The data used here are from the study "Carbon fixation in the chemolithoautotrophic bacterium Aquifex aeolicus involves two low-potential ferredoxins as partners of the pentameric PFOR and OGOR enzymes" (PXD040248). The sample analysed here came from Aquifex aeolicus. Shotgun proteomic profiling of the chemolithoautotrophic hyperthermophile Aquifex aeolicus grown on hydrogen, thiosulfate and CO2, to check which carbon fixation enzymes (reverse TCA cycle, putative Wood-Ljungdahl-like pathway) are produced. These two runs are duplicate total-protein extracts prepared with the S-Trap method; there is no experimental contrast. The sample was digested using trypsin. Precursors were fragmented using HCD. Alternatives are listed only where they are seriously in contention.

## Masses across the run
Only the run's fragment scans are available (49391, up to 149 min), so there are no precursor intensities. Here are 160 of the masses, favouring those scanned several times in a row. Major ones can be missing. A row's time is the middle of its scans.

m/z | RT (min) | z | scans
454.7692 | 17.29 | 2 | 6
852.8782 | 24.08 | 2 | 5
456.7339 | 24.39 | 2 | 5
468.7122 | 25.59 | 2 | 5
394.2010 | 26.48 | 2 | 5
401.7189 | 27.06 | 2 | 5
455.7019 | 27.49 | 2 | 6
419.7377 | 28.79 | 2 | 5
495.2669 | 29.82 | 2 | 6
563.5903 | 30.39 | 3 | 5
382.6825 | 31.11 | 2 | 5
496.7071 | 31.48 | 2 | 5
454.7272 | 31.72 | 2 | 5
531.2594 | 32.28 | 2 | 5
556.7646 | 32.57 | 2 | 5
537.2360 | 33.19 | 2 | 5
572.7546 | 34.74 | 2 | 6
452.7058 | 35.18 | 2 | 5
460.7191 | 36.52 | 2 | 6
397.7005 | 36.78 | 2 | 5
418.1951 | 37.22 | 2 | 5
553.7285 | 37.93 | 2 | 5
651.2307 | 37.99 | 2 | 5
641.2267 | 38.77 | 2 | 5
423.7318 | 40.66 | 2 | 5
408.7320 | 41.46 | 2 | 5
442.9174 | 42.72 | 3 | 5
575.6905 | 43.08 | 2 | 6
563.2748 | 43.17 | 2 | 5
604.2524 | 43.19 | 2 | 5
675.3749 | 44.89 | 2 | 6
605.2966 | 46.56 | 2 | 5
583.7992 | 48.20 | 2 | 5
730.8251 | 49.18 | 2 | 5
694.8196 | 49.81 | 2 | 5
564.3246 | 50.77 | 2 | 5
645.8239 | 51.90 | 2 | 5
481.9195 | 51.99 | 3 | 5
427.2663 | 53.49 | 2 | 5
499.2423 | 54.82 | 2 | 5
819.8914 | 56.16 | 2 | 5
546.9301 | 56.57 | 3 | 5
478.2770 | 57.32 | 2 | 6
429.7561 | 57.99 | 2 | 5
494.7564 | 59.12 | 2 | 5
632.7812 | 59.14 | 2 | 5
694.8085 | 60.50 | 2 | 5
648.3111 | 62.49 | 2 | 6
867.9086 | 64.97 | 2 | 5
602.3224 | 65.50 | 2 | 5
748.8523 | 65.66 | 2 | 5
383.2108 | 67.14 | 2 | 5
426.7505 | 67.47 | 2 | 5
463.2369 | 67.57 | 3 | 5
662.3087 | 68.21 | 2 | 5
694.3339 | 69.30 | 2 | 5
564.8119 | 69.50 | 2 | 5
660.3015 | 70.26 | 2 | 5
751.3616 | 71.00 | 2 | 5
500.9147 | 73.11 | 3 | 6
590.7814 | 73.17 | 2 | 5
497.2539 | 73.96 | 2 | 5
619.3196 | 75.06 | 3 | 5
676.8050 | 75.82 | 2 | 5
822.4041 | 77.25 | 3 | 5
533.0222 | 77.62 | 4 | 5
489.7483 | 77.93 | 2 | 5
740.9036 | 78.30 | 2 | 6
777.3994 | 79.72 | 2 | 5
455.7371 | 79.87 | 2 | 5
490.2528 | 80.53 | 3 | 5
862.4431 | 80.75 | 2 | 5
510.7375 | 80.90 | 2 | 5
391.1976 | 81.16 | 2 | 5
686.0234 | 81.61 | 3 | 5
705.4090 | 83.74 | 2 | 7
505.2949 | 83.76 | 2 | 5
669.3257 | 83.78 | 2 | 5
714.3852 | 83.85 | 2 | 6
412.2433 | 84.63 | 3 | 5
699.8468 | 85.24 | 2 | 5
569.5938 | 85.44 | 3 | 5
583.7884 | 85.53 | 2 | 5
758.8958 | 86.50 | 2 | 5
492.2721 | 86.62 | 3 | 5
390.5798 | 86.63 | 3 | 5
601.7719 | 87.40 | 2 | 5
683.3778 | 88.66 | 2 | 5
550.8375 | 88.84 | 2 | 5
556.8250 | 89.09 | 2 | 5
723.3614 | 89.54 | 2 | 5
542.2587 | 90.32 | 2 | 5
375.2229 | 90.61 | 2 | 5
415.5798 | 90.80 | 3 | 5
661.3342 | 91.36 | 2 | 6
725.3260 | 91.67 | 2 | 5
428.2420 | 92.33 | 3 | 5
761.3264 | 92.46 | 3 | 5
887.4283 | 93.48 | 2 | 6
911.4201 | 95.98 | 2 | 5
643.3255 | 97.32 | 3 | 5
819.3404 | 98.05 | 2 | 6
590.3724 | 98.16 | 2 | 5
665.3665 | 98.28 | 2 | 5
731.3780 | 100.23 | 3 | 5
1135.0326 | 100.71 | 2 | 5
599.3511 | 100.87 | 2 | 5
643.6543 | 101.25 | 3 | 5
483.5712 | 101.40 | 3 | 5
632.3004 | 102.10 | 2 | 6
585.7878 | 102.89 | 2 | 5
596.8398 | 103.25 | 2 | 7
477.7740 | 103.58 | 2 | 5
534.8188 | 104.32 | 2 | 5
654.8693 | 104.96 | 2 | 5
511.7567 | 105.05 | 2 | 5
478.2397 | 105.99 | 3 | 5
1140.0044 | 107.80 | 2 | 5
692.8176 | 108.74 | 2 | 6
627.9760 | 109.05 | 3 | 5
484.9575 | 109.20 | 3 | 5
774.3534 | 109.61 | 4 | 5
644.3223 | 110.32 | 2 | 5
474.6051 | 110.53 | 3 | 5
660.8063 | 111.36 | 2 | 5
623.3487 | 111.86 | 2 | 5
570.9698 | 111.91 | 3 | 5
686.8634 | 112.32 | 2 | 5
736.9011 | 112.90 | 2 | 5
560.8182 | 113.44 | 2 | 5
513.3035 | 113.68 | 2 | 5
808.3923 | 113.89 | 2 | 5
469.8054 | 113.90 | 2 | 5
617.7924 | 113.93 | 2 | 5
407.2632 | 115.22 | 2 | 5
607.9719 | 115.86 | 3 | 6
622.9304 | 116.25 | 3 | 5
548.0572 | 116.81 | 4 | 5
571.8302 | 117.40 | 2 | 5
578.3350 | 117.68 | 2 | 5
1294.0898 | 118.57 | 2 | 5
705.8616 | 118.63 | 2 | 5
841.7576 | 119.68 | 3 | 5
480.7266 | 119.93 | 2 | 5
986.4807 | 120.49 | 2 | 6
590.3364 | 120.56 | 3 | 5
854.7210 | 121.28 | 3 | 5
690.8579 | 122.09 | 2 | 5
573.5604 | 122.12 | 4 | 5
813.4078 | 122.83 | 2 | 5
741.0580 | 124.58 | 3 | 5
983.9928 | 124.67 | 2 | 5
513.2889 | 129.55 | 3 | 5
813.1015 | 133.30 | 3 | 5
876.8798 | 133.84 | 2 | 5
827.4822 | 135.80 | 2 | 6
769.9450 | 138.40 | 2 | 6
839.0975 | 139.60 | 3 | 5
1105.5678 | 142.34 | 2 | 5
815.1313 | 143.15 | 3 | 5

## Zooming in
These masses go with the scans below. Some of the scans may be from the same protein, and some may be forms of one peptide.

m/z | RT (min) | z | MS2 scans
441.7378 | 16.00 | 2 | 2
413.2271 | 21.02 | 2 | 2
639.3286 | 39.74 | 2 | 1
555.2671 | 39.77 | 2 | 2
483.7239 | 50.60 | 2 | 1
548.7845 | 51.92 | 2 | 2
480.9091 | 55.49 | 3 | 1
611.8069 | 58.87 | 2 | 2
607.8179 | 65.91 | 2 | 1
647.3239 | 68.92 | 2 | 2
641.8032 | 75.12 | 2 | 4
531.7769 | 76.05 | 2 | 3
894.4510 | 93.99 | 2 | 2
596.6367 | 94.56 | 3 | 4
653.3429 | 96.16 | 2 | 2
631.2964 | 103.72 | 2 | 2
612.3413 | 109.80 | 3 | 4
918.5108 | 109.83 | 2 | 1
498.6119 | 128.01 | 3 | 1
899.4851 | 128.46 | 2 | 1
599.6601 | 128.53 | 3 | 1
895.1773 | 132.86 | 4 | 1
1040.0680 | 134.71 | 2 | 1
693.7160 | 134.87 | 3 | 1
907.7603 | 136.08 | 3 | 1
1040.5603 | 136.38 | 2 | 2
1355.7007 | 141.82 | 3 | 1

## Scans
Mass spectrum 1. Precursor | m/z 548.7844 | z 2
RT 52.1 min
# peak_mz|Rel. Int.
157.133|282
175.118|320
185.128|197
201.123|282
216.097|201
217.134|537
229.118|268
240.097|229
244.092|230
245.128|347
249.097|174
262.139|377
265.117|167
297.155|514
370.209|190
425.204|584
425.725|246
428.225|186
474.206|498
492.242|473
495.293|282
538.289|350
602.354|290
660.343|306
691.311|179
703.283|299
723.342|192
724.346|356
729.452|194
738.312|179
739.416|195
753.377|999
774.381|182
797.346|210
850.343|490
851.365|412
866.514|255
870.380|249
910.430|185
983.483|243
Leading candidate: IDEHDLQVK
Probability: 98%
Lower-ranked matches: none close
Marked peaks: a2 201.123; b2 229.118; y6 2+ 370.209; y7-H2O 2+ 425.725; y8 2+ 492.242; y5 602.354; b6 723.342; y6 739.416; y8 983.483

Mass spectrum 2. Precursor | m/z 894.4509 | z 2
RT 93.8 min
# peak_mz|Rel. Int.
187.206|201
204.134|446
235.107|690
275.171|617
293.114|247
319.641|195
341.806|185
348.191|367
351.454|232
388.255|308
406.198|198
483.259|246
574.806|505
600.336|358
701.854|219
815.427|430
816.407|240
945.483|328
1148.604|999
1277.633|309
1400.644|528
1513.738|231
Leading candidate: YALYEPVHGSAPDIAGK
Probability: 99%
Lower-ranked matches: none close
Marked peaks: y2 204.134; b2 235.107; y3 275.171; internal YE 293.114; b3 348.191; y4 388.255; internal LYE 406.198; y12 2+ 574.806; y6 600.336; y9 815.427; y12 1148.604; b13 1400.644; b14 1513.738

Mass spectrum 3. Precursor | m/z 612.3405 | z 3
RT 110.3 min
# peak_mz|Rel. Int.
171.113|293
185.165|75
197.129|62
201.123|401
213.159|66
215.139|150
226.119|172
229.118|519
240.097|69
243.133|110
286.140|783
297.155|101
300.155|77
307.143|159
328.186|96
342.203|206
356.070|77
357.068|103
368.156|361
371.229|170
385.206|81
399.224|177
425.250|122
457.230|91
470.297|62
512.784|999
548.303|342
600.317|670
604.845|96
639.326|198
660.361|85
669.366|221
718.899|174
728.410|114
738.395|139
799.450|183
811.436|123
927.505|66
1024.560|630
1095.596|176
Leading candidate: GLDLVEIAPQAKPPVC[Carbamidomethyl]K
Probability: 99%
Lower-ranked matches: none close
Marked peaks: b2 171.113; internal LV-CO 185.165; internal PV 197.129; internal LD-CO 201.123; internal LV 213.159; internal EI-CO 215.139; internal PQ 226.119; internal LD 229.118; internal EI 243.133; b3 286.140; internal APQ 297.155; y2 307.143; internal DLV 328.186; internal LDL 342.203; a4 371.229; b4 399.224; internal PQAK 425.250; internal DLVE 457.230; y9 2+ 512.784; y10 2+ 548.303; y5 600.317; y11 2+ 604.845; y12-H2O 2+ 660.361; y12 2+ 669.366; y13 2+ 718.899; y6 728.410; y7 799.450; y8 927.505; y9 1024.560; y10 1095.596

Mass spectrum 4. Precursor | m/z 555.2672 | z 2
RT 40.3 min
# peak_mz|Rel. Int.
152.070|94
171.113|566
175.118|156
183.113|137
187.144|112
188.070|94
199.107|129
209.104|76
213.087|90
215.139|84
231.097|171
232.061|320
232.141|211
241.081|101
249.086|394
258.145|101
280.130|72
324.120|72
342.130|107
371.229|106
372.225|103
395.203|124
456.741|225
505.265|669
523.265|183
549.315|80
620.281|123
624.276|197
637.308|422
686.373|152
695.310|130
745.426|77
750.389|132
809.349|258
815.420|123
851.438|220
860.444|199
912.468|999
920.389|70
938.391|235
Leading candidate: EETLNQGYR
Probability: 99%
Lower-ranked matches: none close
Marked peaks: y1 175.118; a2 231.097; b2-H2O 241.081; b3-H2O 342.130; y3 395.203; y4 523.265; y5-NH3 620.281; y5 637.308; y6 750.389; y7 851.438

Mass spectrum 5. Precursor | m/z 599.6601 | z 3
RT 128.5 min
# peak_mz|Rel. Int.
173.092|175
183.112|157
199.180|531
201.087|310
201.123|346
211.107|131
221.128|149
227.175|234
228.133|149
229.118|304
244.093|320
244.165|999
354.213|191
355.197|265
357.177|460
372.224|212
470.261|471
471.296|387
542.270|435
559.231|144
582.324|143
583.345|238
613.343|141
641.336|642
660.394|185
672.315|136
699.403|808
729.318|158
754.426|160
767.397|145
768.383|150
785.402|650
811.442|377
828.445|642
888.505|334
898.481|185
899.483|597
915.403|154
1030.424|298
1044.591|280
Leading candidate: IINELSDIAEVEVQPK
Probability: 99%
Lower-ranked matches: none close
Marked peaks: internal AE-CO 173.092; internal LS-H2O 183.112; a2 199.180; internal AE 201.087; internal LS 201.123; b2 227.175; internal IN 228.133; internal DI 229.118; internal NE 244.093; y2 244.165; y3-H2O 354.213; y3-NH3 355.197; internal INE 357.177; y3 372.224; b4 470.261; y4 471.296; y5-H2O 582.324; b5 583.345; y6 699.403; b7-H2O 767.397; b7-NH3 768.383; b7 785.402; y7 828.445; b8 898.481; y8 899.483
Another precursor seems to contribute: RAGAGEVIGVDISELALK [z=3] - b6 542.270; b7 641.336; y6 660.394; b9 811.442; y8 888.505; y10 1044.591

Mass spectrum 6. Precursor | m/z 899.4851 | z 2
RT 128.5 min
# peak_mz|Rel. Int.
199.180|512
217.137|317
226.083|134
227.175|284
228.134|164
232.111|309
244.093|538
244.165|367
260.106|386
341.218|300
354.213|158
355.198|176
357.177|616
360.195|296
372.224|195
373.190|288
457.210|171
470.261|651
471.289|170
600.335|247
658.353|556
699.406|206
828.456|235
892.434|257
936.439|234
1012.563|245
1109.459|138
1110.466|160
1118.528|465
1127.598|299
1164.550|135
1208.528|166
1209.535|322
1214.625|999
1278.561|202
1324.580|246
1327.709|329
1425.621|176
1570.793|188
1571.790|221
Leading candidate: IINELSDIAEVEVQPK picked at isotope +1
Probability: 99%
Lower-ranked matches: none close
Marked peaks: a2 199.180; internal NE-H2O 226.083; b2 227.175; internal IN 228.134; internal NE 244.093; y2 244.165; b3 341.218; y3-H2O 354.213; y3-NH3 355.198; internal INE 357.177; y3 372.224; b4 470.261; y4 471.289; y5 600.335; y6 699.406; y9 1012.563; y10 1127.598; y11 1214.625; y12 1327.709; y14 1570.793; y14 isotope 1571.790

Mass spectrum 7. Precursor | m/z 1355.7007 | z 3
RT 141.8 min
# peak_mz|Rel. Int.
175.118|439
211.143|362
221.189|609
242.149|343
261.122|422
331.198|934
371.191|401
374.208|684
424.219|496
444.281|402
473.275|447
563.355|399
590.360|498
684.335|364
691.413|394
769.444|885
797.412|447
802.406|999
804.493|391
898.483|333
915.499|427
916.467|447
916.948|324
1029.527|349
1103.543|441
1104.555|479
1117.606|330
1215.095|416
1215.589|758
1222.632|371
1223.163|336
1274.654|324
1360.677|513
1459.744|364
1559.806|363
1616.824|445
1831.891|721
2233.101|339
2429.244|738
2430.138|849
Leading candidate: RPTSFDVIVTGNIFGDILSDEAGVVVGSLGMLPSASIGDR picked at isotope +3
Probability: 50%
Lower-ranked matches: RPTSFDVIVTGN[Deamidated]IFGDILSDEAGVVVGSLGMLPSASIGDR picked at isotope +2 5%; none of these 45%
Marked peaks, taking the likeliest candidate: y1 175.118; y8 802.406; b8-H2O 898.483; y9 915.499; b8 916.467; y11 1103.543; y11 isotope 1104.555; y14 1360.677; y15 1459.744

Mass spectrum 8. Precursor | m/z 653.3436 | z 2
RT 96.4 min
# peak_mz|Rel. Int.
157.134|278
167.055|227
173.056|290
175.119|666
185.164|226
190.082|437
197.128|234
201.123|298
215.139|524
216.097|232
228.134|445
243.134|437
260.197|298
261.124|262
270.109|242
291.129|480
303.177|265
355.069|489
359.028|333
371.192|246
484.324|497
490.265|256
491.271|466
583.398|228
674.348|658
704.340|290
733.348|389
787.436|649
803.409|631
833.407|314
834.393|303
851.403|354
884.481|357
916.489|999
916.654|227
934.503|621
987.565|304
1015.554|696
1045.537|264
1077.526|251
Leading candidate: RPTSFDVIVTGN
Probability: 90%
Lower-ranked matches: none close
Marked peaks: y2-NH3 173.056; y2 190.082; y3 291.129; b6 704.340; b7 803.409; b8 916.489; a9 987.565; b9 1015.554

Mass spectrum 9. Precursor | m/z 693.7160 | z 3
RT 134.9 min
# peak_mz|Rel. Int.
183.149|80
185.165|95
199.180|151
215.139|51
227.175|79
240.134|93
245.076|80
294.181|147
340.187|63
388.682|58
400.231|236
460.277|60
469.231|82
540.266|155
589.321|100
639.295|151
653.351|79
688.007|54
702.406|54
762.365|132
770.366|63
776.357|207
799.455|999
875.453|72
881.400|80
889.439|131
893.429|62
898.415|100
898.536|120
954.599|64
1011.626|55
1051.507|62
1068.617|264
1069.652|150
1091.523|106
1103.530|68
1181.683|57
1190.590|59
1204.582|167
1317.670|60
Leading candidate: LIDENGQQIGIVPIEEALK
Probability: 99%
Lower-ranked matches: none close
Marked peaks: a2 199.180; b2 227.175; internal DE 245.076; internal PIE 340.187; y7 2+ 400.231; y4 460.277; internal PIEE 469.231; internal PIEEA 540.266; y5 589.321; internal PIEEAL 653.351; y6 702.406; b7 770.366; y7 799.455; b8-NH3 881.400; b8 898.415; y8 898.536; y9 1011.626; b10-NH3 1051.507; y10 1068.617

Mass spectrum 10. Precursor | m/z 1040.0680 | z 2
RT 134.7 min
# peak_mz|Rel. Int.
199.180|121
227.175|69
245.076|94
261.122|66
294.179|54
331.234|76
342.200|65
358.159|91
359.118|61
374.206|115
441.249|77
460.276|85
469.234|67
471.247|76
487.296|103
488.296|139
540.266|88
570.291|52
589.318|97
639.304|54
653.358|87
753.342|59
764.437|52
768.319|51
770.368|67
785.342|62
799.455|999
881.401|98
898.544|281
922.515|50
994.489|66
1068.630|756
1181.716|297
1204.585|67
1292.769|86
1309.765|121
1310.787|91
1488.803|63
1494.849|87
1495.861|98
Same neutral mass as scan 9, at another charge and at about the same time. Recurring here: that scan's b2, b7, y4, y5, y7 and y10.
Leading candidate: LIDENGQQIGIVPIEEALK
Probability: 99%
Lower-ranked matches: none close
Marked peaks: a2 199.180; b2 227.175; internal DE 245.076; y3 331.234; b3 342.200; internal IDE 358.159; internal DEN 359.118; y4 460.276; b4 471.247; internal PIEEA 540.266; y5 589.318; b7-NH3 753.342; b7 770.368; y7 799.455; b8-NH3 881.401; b9-NH3 994.489; y10 1068.630; y11 1181.716; y12 1309.765; y14 1494.849; y14 isotope 1495.861

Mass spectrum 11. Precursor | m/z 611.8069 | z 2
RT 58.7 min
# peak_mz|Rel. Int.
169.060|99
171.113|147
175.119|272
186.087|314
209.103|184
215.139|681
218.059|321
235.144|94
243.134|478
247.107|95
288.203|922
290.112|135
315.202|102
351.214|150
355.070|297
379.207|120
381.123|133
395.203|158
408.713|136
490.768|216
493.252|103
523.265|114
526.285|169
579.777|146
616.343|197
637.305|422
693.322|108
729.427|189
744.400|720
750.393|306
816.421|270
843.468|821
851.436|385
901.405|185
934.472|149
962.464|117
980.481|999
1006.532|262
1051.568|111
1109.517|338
Against scan 4, this peptide measures about 113.08 Da heavier. Shared peaks include that scan's y1, y3, y4, y5, y6 and y7.
Leading candidate: IEETLNQGYR
Probability: 99%
Lower-ranked matches: none close
Marked peaks: y1 175.119; a2 215.139; b2 243.134; y3 395.203; y4 523.265; y5 637.305; y6 750.393; y7 851.436; y8-H2O 962.464; y8 980.481; y9 1109.517

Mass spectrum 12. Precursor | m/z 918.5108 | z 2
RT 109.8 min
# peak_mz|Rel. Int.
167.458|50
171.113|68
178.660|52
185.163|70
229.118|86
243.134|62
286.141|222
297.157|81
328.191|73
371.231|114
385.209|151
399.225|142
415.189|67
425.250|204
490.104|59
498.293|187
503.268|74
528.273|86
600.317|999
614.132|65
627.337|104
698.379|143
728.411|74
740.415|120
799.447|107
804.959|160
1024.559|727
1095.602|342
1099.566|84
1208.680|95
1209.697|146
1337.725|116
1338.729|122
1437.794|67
Leading candidate: GLDLVEIAPQAKPPVC[Carbamidomethyl]K picked at isotope +1
Probability: 99%
Lower-ranked matches: none close
Marked peaks: b2 171.113; internal LD 229.118; internal EI 243.134; b3 286.141; internal APQ 297.157; a4 371.231; b4 399.225; internal PQAK 425.250; b5 498.293; y4 503.268; y5 600.317; b6 627.337; y6 728.411; b7 740.415; y7 799.447; y9 1024.559; y10 1095.602; y11 1208.680; y12 1337.725; y12 isotope 1338.729

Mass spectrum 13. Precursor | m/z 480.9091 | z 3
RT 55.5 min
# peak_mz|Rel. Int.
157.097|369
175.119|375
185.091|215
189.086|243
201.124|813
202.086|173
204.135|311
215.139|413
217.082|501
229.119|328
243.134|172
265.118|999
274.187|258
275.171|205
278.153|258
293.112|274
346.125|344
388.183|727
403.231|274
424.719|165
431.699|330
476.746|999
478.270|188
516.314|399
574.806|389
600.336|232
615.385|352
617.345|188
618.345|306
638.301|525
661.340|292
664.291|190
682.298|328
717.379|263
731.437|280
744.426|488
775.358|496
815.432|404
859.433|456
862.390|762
Against scan 2, the neutral mass is about 347.18 Da lighter. The peaks in common include scan 2's y2, y3, y6, y9 and y12 2+.
Leading candidate: YEPVHGSAPDIAGK
Probability: 90%
Lower-ranked matches: none close
Marked peaks: y2 204.135; a2 265.118; y3 275.171; b2 293.112; y10 2+ 476.746; y12 2+ 574.806; y6 600.336; y9 815.432

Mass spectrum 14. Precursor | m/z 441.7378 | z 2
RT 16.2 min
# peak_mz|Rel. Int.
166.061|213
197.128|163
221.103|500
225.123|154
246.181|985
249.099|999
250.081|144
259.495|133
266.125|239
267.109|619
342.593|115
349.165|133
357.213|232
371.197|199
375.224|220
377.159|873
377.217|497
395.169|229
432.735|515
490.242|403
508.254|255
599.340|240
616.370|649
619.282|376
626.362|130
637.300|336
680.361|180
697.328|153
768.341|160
Leading candidate: EHQIEVK
Probability: 99%
Lower-ranked matches: none close
Marked peaks: y2 246.181; b2-H2O 249.099; internal HQ 266.125; b2 267.109; y3-H2O 357.213; y3 375.224; b3-H2O 377.159; y6 2+ 377.217; b3 395.169; prec-H2O 2+ 432.735; b4-H2O 490.242; b4 508.254; y5-NH3 599.340; y5 616.370; b5-H2O 619.282; b5 637.300

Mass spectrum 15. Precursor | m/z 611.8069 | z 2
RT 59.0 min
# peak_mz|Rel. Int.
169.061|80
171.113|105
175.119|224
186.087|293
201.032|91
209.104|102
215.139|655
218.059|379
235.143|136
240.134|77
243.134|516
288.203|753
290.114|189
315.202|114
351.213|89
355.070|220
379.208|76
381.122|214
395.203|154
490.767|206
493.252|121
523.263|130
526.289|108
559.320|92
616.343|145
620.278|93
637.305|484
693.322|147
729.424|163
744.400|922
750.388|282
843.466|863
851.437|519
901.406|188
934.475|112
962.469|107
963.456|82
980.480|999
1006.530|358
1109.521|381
Same precursor as scan 11 and at about the same time. The peaks in common include scan 11's y1, y3, y4, y5, y6, y7, y8 and y9.
Leading candidate: IEETLNQGYR
Probability: 99%
Lower-ranked matches: none close
Marked peaks: y1 175.119; internal QG 186.087; a2 215.139; b2 243.134; y3 395.203; y4 523.263; y5-NH3 620.278; y5 637.305; y6 750.388; y7 851.437; y8-H2O 962.469; y8-NH3 963.456; y8 980.480; y9 1109.521

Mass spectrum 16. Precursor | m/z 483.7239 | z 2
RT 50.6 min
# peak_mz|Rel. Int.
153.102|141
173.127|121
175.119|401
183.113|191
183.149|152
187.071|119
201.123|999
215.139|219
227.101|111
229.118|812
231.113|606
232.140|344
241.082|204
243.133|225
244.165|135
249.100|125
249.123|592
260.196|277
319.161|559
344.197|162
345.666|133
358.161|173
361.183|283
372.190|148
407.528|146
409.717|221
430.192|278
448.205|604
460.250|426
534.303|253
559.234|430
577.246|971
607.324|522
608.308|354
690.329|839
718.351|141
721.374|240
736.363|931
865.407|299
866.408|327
Leading candidate: EFLEEGDK
Probability: 99%
Lower-ranked matches: none close
Marked peaks: a2 249.123; y3 319.161; y6 2+ 345.666; b3-H2O 372.190; y4-H2O 430.192; y4 448.205; y5-H2O 559.234; y5 577.246; y6 690.329

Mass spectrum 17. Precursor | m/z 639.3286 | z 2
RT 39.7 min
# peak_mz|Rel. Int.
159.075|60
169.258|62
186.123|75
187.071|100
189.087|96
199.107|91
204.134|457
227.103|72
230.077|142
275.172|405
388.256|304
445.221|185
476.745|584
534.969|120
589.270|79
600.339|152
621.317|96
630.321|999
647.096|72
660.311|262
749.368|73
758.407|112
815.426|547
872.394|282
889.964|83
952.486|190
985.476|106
Against scan 13, this peptide measures about 163.06 Da lighter. Shared peaks include that scan's y2, y3, y6, y9 and y10 2+.
Leading candidate: EPVHGSAPDIAGK
Probability: 99%
Lower-ranked matches: none close
Marked peaks: internal SA 159.075; y2-H2O 186.123; a2 199.107; y2 204.134; b2 227.103; y3 275.172; y4 388.256; b4-H2O 445.221; y10 2+ 476.745; b6-H2O 589.270; y6 600.339; prec-H2O 2+ 630.321; b7-H2O 660.311; y8 758.407; y9 815.426; b9-H2O 872.394; y10 952.486; b10-H2O 985.476

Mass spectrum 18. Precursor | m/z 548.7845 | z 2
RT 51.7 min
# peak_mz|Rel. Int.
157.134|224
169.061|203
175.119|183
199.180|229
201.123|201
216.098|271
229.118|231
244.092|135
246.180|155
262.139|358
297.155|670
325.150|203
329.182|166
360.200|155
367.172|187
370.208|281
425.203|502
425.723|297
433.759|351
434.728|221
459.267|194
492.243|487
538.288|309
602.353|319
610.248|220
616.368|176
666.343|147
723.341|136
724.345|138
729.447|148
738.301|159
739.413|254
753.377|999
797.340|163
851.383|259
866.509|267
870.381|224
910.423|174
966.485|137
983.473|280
Same precursor as scan 1 and at about the same time. Recurring here: that scan's b2, b6, y5, y6, y6 2+, y8 and y8 2+.
Leading candidate: IDEHDLQVK
Probability: 99%
Lower-ranked matches: none close
Marked peaks: a2 201.123; b2 229.118; y2 246.180; y6 2+ 370.208; y7-H2O 2+ 425.723; y7 2+ 434.728; y8 2+ 492.243; y5 602.353; b5 610.248; b6 723.341; y6 739.413; b7 851.383; y8 983.473

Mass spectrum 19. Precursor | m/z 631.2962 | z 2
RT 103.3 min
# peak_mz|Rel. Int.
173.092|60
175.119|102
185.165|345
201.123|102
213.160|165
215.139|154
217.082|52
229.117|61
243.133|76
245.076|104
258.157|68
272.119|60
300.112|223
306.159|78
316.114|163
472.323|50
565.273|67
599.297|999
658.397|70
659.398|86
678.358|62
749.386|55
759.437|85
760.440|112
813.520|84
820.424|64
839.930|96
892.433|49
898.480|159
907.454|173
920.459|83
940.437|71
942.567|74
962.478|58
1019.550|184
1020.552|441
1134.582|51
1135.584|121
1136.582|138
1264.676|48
Leading candidate: no confident match

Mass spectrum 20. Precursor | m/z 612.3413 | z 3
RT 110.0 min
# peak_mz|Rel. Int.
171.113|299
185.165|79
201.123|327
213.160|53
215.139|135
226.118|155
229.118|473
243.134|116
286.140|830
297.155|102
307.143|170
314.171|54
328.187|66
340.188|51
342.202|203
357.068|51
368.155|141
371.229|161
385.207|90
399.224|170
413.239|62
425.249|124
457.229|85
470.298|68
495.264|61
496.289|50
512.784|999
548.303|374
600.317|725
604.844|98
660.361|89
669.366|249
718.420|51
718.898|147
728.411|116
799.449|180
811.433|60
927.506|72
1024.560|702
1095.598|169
Same precursor as scan 3 and at about the same time. The peaks in common include scan 3's y8, y9, y9 2+, y10, y10 2+, y11 2+, y12 2+ and y13 2+.
Leading candidate: GLDLVEIAPQAKPPVC[Carbamidomethyl]K
Probability: 99%
Lower-ranked matches: none close
Marked peaks: b2 171.113; internal LV-CO 185.165; internal LD-CO 201.123; internal LV 213.160; internal EI-CO 215.139; internal PQ 226.118; internal LD 229.118; internal EI 243.134; b3 286.140; internal APQ 297.155; y2 307.143; internal EIA 314.171; internal DLV 328.187; internal LDL 342.202; a4 371.229; b4 399.224; internal VEIA 413.239; internal PQAK 425.249; internal DLVE 457.229; y9 2+ 512.784; y10 2+ 548.303; y5 600.317; y11 2+ 604.844; y12-H2O 2+ 660.361; y12 2+ 669.366; y13 2+ 718.898; y6 728.411; y7 799.449; y8 927.506; y9 1024.560; y10 1095.598

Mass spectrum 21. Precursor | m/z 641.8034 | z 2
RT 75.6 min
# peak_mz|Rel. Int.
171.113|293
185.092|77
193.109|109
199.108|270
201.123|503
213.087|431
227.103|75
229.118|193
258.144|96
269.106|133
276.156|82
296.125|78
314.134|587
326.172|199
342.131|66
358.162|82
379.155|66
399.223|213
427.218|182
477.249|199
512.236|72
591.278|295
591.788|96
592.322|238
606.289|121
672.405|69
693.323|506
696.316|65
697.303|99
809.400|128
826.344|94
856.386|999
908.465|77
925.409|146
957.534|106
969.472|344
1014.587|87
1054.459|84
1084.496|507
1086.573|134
Leading candidate: TPDIYSEGC[Carbamidomethyl]IK
Probability: 99%
Lower-ranked matches: none close
Marked peaks: a2 171.113; internal PD-CO 185.092; b2 199.108; internal DI-CO 201.123; internal PD 213.087; internal DI 229.118; b3-H2O 296.125; b3 314.134; internal PDI 326.172; a4 399.223; b4 427.218; y4 477.249; y10 2+ 591.278; y5 606.289; y6 693.323; y7 856.386; y8 969.472; y9 1084.496

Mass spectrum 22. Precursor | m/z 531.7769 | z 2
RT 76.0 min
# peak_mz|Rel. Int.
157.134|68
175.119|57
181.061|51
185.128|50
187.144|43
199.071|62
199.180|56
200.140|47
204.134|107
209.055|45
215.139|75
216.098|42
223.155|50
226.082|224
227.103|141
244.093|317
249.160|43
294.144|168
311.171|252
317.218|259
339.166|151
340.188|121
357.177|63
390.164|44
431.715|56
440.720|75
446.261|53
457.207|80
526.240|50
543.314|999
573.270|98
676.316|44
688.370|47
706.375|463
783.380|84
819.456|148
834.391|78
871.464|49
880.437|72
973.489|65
Leading candidate: ENIYPELGK
Probability: 99%
Lower-ranked matches: none close
Marked peaks: y2 204.134; a2 216.098; b2-H2O 226.082; internal PE 227.103; b2 244.093; y3 317.218; b3-H2O 339.166; internal PEL 340.188; b3 357.177; internal YPE 390.164; y4 446.261; y5 543.314; y6-H2O 688.370; y6 706.375; y7 819.456

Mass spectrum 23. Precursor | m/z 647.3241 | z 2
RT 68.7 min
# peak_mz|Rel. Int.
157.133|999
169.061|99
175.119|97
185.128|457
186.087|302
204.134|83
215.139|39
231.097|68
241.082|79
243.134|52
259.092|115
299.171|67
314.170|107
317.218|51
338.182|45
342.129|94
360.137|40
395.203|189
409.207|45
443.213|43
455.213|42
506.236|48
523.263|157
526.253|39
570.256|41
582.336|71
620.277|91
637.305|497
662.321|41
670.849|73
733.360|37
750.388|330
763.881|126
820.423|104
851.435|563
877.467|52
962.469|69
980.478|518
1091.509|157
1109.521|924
Against scan 11, this peptide measures about 71.03 Da heavier. Recurring here: that scan's y1, y3, y4, y5, y6, y7, y8 and y9. Shifted by that mass: that scan's b2 to 314.170 (b3 here).
Leading candidate: AIEETLNQGYR
Probability: 99%
Lower-ranked matches: none close
Marked peaks: a2 157.133; y1 175.119; b2 185.128; internal QG 186.087; internal TL 215.139; internal ET 231.097; internal EE-H2O 241.082; internal IE 243.134; internal EE 259.092; b3 314.170; y2 338.182; internal EET-H2O 342.129; internal EET 360.137; y3 395.203; b4 443.213; y4-NH3 506.236; y4 523.263; b5-H2O 526.253; y5-NH3 620.277; y5 637.305; y6-NH3 733.360; y6 750.388; y7 851.435; y8-H2O 962.469; y8 980.478; y9-H2O 1091.509; y9 1109.521

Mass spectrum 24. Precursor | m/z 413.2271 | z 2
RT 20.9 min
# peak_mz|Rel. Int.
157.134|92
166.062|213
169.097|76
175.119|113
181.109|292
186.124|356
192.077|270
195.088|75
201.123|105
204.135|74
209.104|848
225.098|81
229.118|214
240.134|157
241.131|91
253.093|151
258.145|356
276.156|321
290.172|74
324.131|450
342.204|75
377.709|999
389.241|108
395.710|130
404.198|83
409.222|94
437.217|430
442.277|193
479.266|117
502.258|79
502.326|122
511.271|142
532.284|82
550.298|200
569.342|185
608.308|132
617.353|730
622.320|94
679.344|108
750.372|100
Leading candidate: AHDLIEK
Probability: 99%
Lower-ranked matches: none close
Marked peaks: a2 181.109; internal DL-CO 201.123; b2 209.104; internal HD-CO 225.098; internal DL 229.118; internal HD 253.093; y2-H2O 258.145; y2 276.156; b3 324.131; internal DLI 342.204; y6 2+ 377.709; y3 389.241; a4 409.222; b4 437.217; internal HDLI 479.266; y4 502.326; b5-H2O 532.284; b5 550.298; y5 617.353; b6 679.344

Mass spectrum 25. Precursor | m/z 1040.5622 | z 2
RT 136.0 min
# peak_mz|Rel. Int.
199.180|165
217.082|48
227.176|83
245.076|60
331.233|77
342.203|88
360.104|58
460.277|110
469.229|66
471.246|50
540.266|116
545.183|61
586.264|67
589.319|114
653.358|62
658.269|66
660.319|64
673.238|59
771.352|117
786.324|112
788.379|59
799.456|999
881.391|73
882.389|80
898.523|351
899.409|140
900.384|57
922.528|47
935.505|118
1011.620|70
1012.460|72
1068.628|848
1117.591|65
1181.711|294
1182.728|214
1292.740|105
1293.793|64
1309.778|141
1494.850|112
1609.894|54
Against scan 9, the neutral mass is about 0.98 Da heavier. The peaks in common include that scan's b2, y4, y5, y7, y8 and y10. Moved by the same mass: scan 9's b7 to 771.352, b8 to 899.409.
Leading candidate: LIDEN[Deamidated]GQQIGIVPIEEALK
Probability: 99%
Lower-ranked matches: none close
Marked peaks: a2 199.180; internal DE-CO 217.082; b2 227.176; internal DE 245.076; y3 331.233; b3 342.203; internal DEN[Deamidated] 360.104; y4 460.277; internal PIEE 469.229; b4 471.246; internal PIEEA 540.266; y5 589.319; b7 771.352; y7 799.456; b8-H2O 881.391; b8-NH3 882.389; y8 898.523; b8 899.409; y10 1068.628; y11 1181.711; y12-NH3 1292.740; y12 1309.778; y14 1494.850

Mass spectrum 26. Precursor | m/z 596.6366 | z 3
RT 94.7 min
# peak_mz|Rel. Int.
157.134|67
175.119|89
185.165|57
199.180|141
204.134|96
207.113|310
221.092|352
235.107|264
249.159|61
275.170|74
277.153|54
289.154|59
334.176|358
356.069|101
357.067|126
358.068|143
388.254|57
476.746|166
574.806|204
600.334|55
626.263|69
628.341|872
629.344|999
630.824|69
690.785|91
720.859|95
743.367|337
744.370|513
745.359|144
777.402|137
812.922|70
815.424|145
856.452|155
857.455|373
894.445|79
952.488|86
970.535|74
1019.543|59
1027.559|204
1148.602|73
Same neutral mass as scan 2, at another charge. Recurring here: scan 2's b2, y2, y3, y4, y6, y9, y12 and y12 2+.
Leading candidate: YALYEPVHGSAPDIAGK
Probability: 99%
Lower-ranked matches: none close
Marked peaks: y2 204.134; a2 207.113; b2 235.107; y3 275.170; y4 388.254; y10 2+ 476.746; y12 2+ 574.806; y6 600.334; y14 2+ 720.859; y15 2+ 777.402; y16 2+ 812.922; y9 815.424; prec 2+ 894.445; y10 952.488; y12 1148.602
Another precursor seems to contribute: YGLIDPEQVR [z=2] - y1 175.119; b2 221.092; b3 334.176; y5 628.341; y6 743.367; y7 856.452

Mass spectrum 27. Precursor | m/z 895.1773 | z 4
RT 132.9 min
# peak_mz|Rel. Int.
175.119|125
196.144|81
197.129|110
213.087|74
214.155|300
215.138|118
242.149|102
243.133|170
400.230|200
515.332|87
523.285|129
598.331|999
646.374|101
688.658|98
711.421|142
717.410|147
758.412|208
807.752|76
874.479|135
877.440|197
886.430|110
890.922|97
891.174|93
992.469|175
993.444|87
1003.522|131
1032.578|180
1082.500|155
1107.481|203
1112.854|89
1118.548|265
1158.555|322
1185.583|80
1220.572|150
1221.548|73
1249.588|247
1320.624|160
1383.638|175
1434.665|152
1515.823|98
Leading candidate: QIVEEEKENYPDVELEHLYIDN[Deamidated]C[Carbamidomethyl]AMQLVR
Probability: 90%
Lower-ranked matches: none close
Marked peaks: y1 175.119; a2 214.155; b2 242.149; y4 515.332; y5 646.374; y6 717.410; y7 877.440; prec-NH3 4+ 890.922; prec-NH3 4+ isotope 891.174; y8 992.469; b9-NH3 1082.500; y9 1107.481; y27 3+ 1112.854; y19 2+ 1158.555; y10 1220.572; y11 1383.638

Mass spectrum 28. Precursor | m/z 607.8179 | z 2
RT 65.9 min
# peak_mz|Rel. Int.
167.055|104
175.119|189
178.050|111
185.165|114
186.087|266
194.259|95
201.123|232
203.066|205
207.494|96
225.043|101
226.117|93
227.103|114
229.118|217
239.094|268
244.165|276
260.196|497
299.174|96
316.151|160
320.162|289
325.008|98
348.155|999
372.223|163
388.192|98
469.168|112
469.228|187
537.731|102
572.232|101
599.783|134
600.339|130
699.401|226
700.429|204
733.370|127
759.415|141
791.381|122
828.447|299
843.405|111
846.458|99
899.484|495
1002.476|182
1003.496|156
Relative to scan 5, the neutral mass is about 582.34 Da lighter. Shared peaks include that scan's y2, y3, y6, y7 and y8. Shifted by that mass: that scan's b7 to 203.066 (b2 here), b8 to 316.151 (b3 here).
Leading candidate: SDIAEVEVQPK
Probability: 99%
Lower-ranked matches: none close
Marked peaks: b2 203.066; y2 244.165; b3 316.151; y3 372.223; y5 600.339; y6 699.401; y7 828.447; b8 843.405; y8 899.484

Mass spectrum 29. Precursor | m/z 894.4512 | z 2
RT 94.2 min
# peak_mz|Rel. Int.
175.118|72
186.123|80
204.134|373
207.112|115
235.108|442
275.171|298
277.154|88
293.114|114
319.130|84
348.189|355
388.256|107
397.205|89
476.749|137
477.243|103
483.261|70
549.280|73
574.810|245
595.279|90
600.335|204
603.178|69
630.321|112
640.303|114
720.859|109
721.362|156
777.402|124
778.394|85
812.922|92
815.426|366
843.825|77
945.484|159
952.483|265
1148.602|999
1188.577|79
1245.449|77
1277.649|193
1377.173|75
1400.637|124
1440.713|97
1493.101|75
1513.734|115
Same neutral mass as scan 26, at another charge. The peaks in common include scan 26's y9, y10, y10 2+, y12, y12 2+, y14 2+, y15 2+ and y16 2+.
Leading candidate: YALYEPVHGSAPDIAGK
Probability: 99%
Lower-ranked matches: none close
Marked peaks: y2-H2O 186.123; y2 204.134; a2 207.112; b2 235.108; y3 275.171; internal LY 277.154; internal YE 293.114; b3 348.189; y4 388.256; y10 2+ 476.749; internal PVHGSA 549.280; y12 2+ 574.810; y6 600.335; y13-H2O 2+ 630.321; b5 640.303; y14 2+ 720.859; y14 2+ isotope 721.362; y15 2+ 777.402; y16 2+ 812.922; y9 815.426; y10 952.483; y12 1148.602; b11 1188.577; y13 1277.649; b13 1400.637; y14 1440.713; b14 1513.734

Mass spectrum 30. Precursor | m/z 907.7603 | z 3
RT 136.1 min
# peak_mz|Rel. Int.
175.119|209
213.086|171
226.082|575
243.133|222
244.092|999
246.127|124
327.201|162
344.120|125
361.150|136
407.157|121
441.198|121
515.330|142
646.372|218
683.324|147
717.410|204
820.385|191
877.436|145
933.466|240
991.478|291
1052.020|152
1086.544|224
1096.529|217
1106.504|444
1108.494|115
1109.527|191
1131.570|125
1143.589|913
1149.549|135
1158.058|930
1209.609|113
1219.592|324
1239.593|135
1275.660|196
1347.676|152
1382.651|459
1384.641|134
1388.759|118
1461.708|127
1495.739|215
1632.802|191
Against scan 27, this peptide measures about 856.42 Da lighter. The peaks in common include that scan's y1, y4, y5, y6 and y7.
Leading candidate: ENYPDVELEHLYIDNC[Carbamidomethyl]AMQLVR
Probability: 99%
Lower-ranked matches: none close
Marked peaks: y1 175.119; internal PD 213.086; b2-H2O 226.082; internal EL 243.133; b2 244.092; b3 407.157; internal PDVE 441.198; y4 515.330; y5 646.372; y11-NH3 2+ 683.324; y6 717.410; y7 877.436; y8 991.478; y17 2+ 1052.020; y9 1106.504; y18 2+ 1109.527; y19-NH3 2+ 1149.549; y19 2+ 1158.058; y10 1219.592; y20 2+ 1239.593; y11 1382.651; y12 1495.739; y13 1632.802

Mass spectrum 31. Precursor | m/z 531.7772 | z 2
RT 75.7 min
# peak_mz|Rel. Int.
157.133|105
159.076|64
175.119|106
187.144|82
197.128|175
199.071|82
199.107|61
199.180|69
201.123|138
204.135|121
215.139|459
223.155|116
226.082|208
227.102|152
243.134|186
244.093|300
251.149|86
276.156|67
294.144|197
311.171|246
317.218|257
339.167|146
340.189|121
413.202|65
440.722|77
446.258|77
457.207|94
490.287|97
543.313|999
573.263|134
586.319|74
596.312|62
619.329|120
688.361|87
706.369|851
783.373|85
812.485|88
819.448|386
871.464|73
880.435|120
Same precursor as scan 22 and at about the same time. Shared peaks include scan 22's b2, y2, y3, y4, y5, y6 and y7.
Leading candidate: ENIYPELGK
Probability: 99%
Lower-ranked matches: none close
Marked peaks: internal PE-CO 199.107; y2 204.135; internal EL-CO 215.139; b2-H2O 226.082; internal PE 227.102; internal EL 243.134; b2 244.093; y3 317.218; b3-H2O 339.167; internal PEL 340.189; y4 446.258; y5 543.313; y6-H2O 688.361; y6 706.369; y7 819.448

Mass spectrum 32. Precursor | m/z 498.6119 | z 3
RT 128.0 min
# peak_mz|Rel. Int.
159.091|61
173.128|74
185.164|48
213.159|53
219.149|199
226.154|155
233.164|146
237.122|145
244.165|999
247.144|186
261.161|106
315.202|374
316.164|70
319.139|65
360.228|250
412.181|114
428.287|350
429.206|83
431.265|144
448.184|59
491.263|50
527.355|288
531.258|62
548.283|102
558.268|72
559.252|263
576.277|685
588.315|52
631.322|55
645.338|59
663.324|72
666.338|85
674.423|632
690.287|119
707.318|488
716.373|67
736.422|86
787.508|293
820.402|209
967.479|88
Leading candidate: KEGNFMIFVLAPK
Probability: 99%
Lower-ranked matches: none close
Marked peaks: internal VL-CO 185.164; internal VL 213.159; internal FV-CO 219.149; y2-H2O 226.154; internal IF-CO 233.164; y2 244.165; internal FV 247.144; internal IF 261.161; y3 315.202; internal GNF 319.139; internal IFV 360.228; b4-NH3 412.181; y4 428.287; b4 429.206; internal FVLA 431.265; internal EGNF 448.184; y5 527.355; a5 548.283; b5-H2O 558.268; b5-NH3 559.252; b5 576.277; y6 674.423; b6-NH3 690.287; b6 707.318; y7 787.508; b7 820.402

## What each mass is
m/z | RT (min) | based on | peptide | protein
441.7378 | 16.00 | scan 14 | EHQIEVK | infC
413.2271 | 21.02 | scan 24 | AHDLIEK | leuB
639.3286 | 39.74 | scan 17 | EPVHGSAPDIAGK | leuB
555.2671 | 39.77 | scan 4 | EETLNQGYR | leuB
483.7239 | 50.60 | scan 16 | EFLEEGDK | infC
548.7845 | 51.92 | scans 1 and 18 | IDEHDLQVK | infC
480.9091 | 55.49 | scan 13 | YEPVHGSAPDIAGK | leuB
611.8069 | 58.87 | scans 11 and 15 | IEETLNQGYR | leuB
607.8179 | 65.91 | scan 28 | SDIAEVEVQPK | infC
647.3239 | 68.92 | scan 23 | AIEETLNQGYR | leuB
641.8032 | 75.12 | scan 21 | TPDIYSEGC[Carbamidomethyl]IK | leuB
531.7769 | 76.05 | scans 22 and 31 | ENIYPELGK | infC
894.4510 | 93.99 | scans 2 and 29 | YALYEPVHGSAPDIAGK | leuB
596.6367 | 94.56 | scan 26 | YALYEPVHGSAPDIAGK | leuB
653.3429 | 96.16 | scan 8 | RPTSFDVIVTGN | leuB
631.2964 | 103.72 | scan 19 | unassigned | -
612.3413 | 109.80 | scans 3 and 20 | GLDLVEIAPQAKPPVC[Carbamidomethyl]K | infC
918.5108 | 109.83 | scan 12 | GLDLVEIAPQAKPPVC[Carbamidomethyl]K picked at isotope +1 | infC
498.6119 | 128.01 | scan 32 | KEGNFMIFVLAPK | infC
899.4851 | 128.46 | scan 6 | IINELSDIAEVEVQPK picked at isotope +1 | infC
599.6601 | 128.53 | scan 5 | IINELSDIAEVEVQPK | infC
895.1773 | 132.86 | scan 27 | QIVEEEKENYPDVELEHLYIDN[Deamidated]C[Carbamidomethyl]AMQLVR | leuB
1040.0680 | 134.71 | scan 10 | LIDENGQQIGIVPIEEALK | infC
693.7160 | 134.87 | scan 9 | LIDENGQQIGIVPIEEALK | infC
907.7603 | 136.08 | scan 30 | ENYPDVELEHLYIDNC[Carbamidomethyl]AMQLVR | leuB
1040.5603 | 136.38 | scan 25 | LIDEN[Deamidated]GQQIGIVPIEEALK | infC
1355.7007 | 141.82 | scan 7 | RPTSFDVIVTGNIFGDILSDEAGVVVGSLGMLPSASIGDR picked at isotope +3 (uncertain) | leuB, if the peptide is right

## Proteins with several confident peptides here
- Scans 1, 3, 5, 6, 9, 10, 12, 14, 16, 18, 20, 22, 25, 28, 31 and 32: 9 peptides of Translation initiation factor IF-3 (infC, O67653). These scans cover residues 20-38, 44-60, 84-90, 98-106, 112-119, 130-138 and 144-172 of its 175 residues.
- Scans 2, 4, 8, 11, 13, 15, 17, 21, 23, 24, 26, 27, 29 and 30: 11 peptides of 3-isopropylmalate dehydrogenase (leuB, O66607). These scans cover residues 204-244, 273-289 and 314-342 of its 364 residues. Scan 7 may belong here too.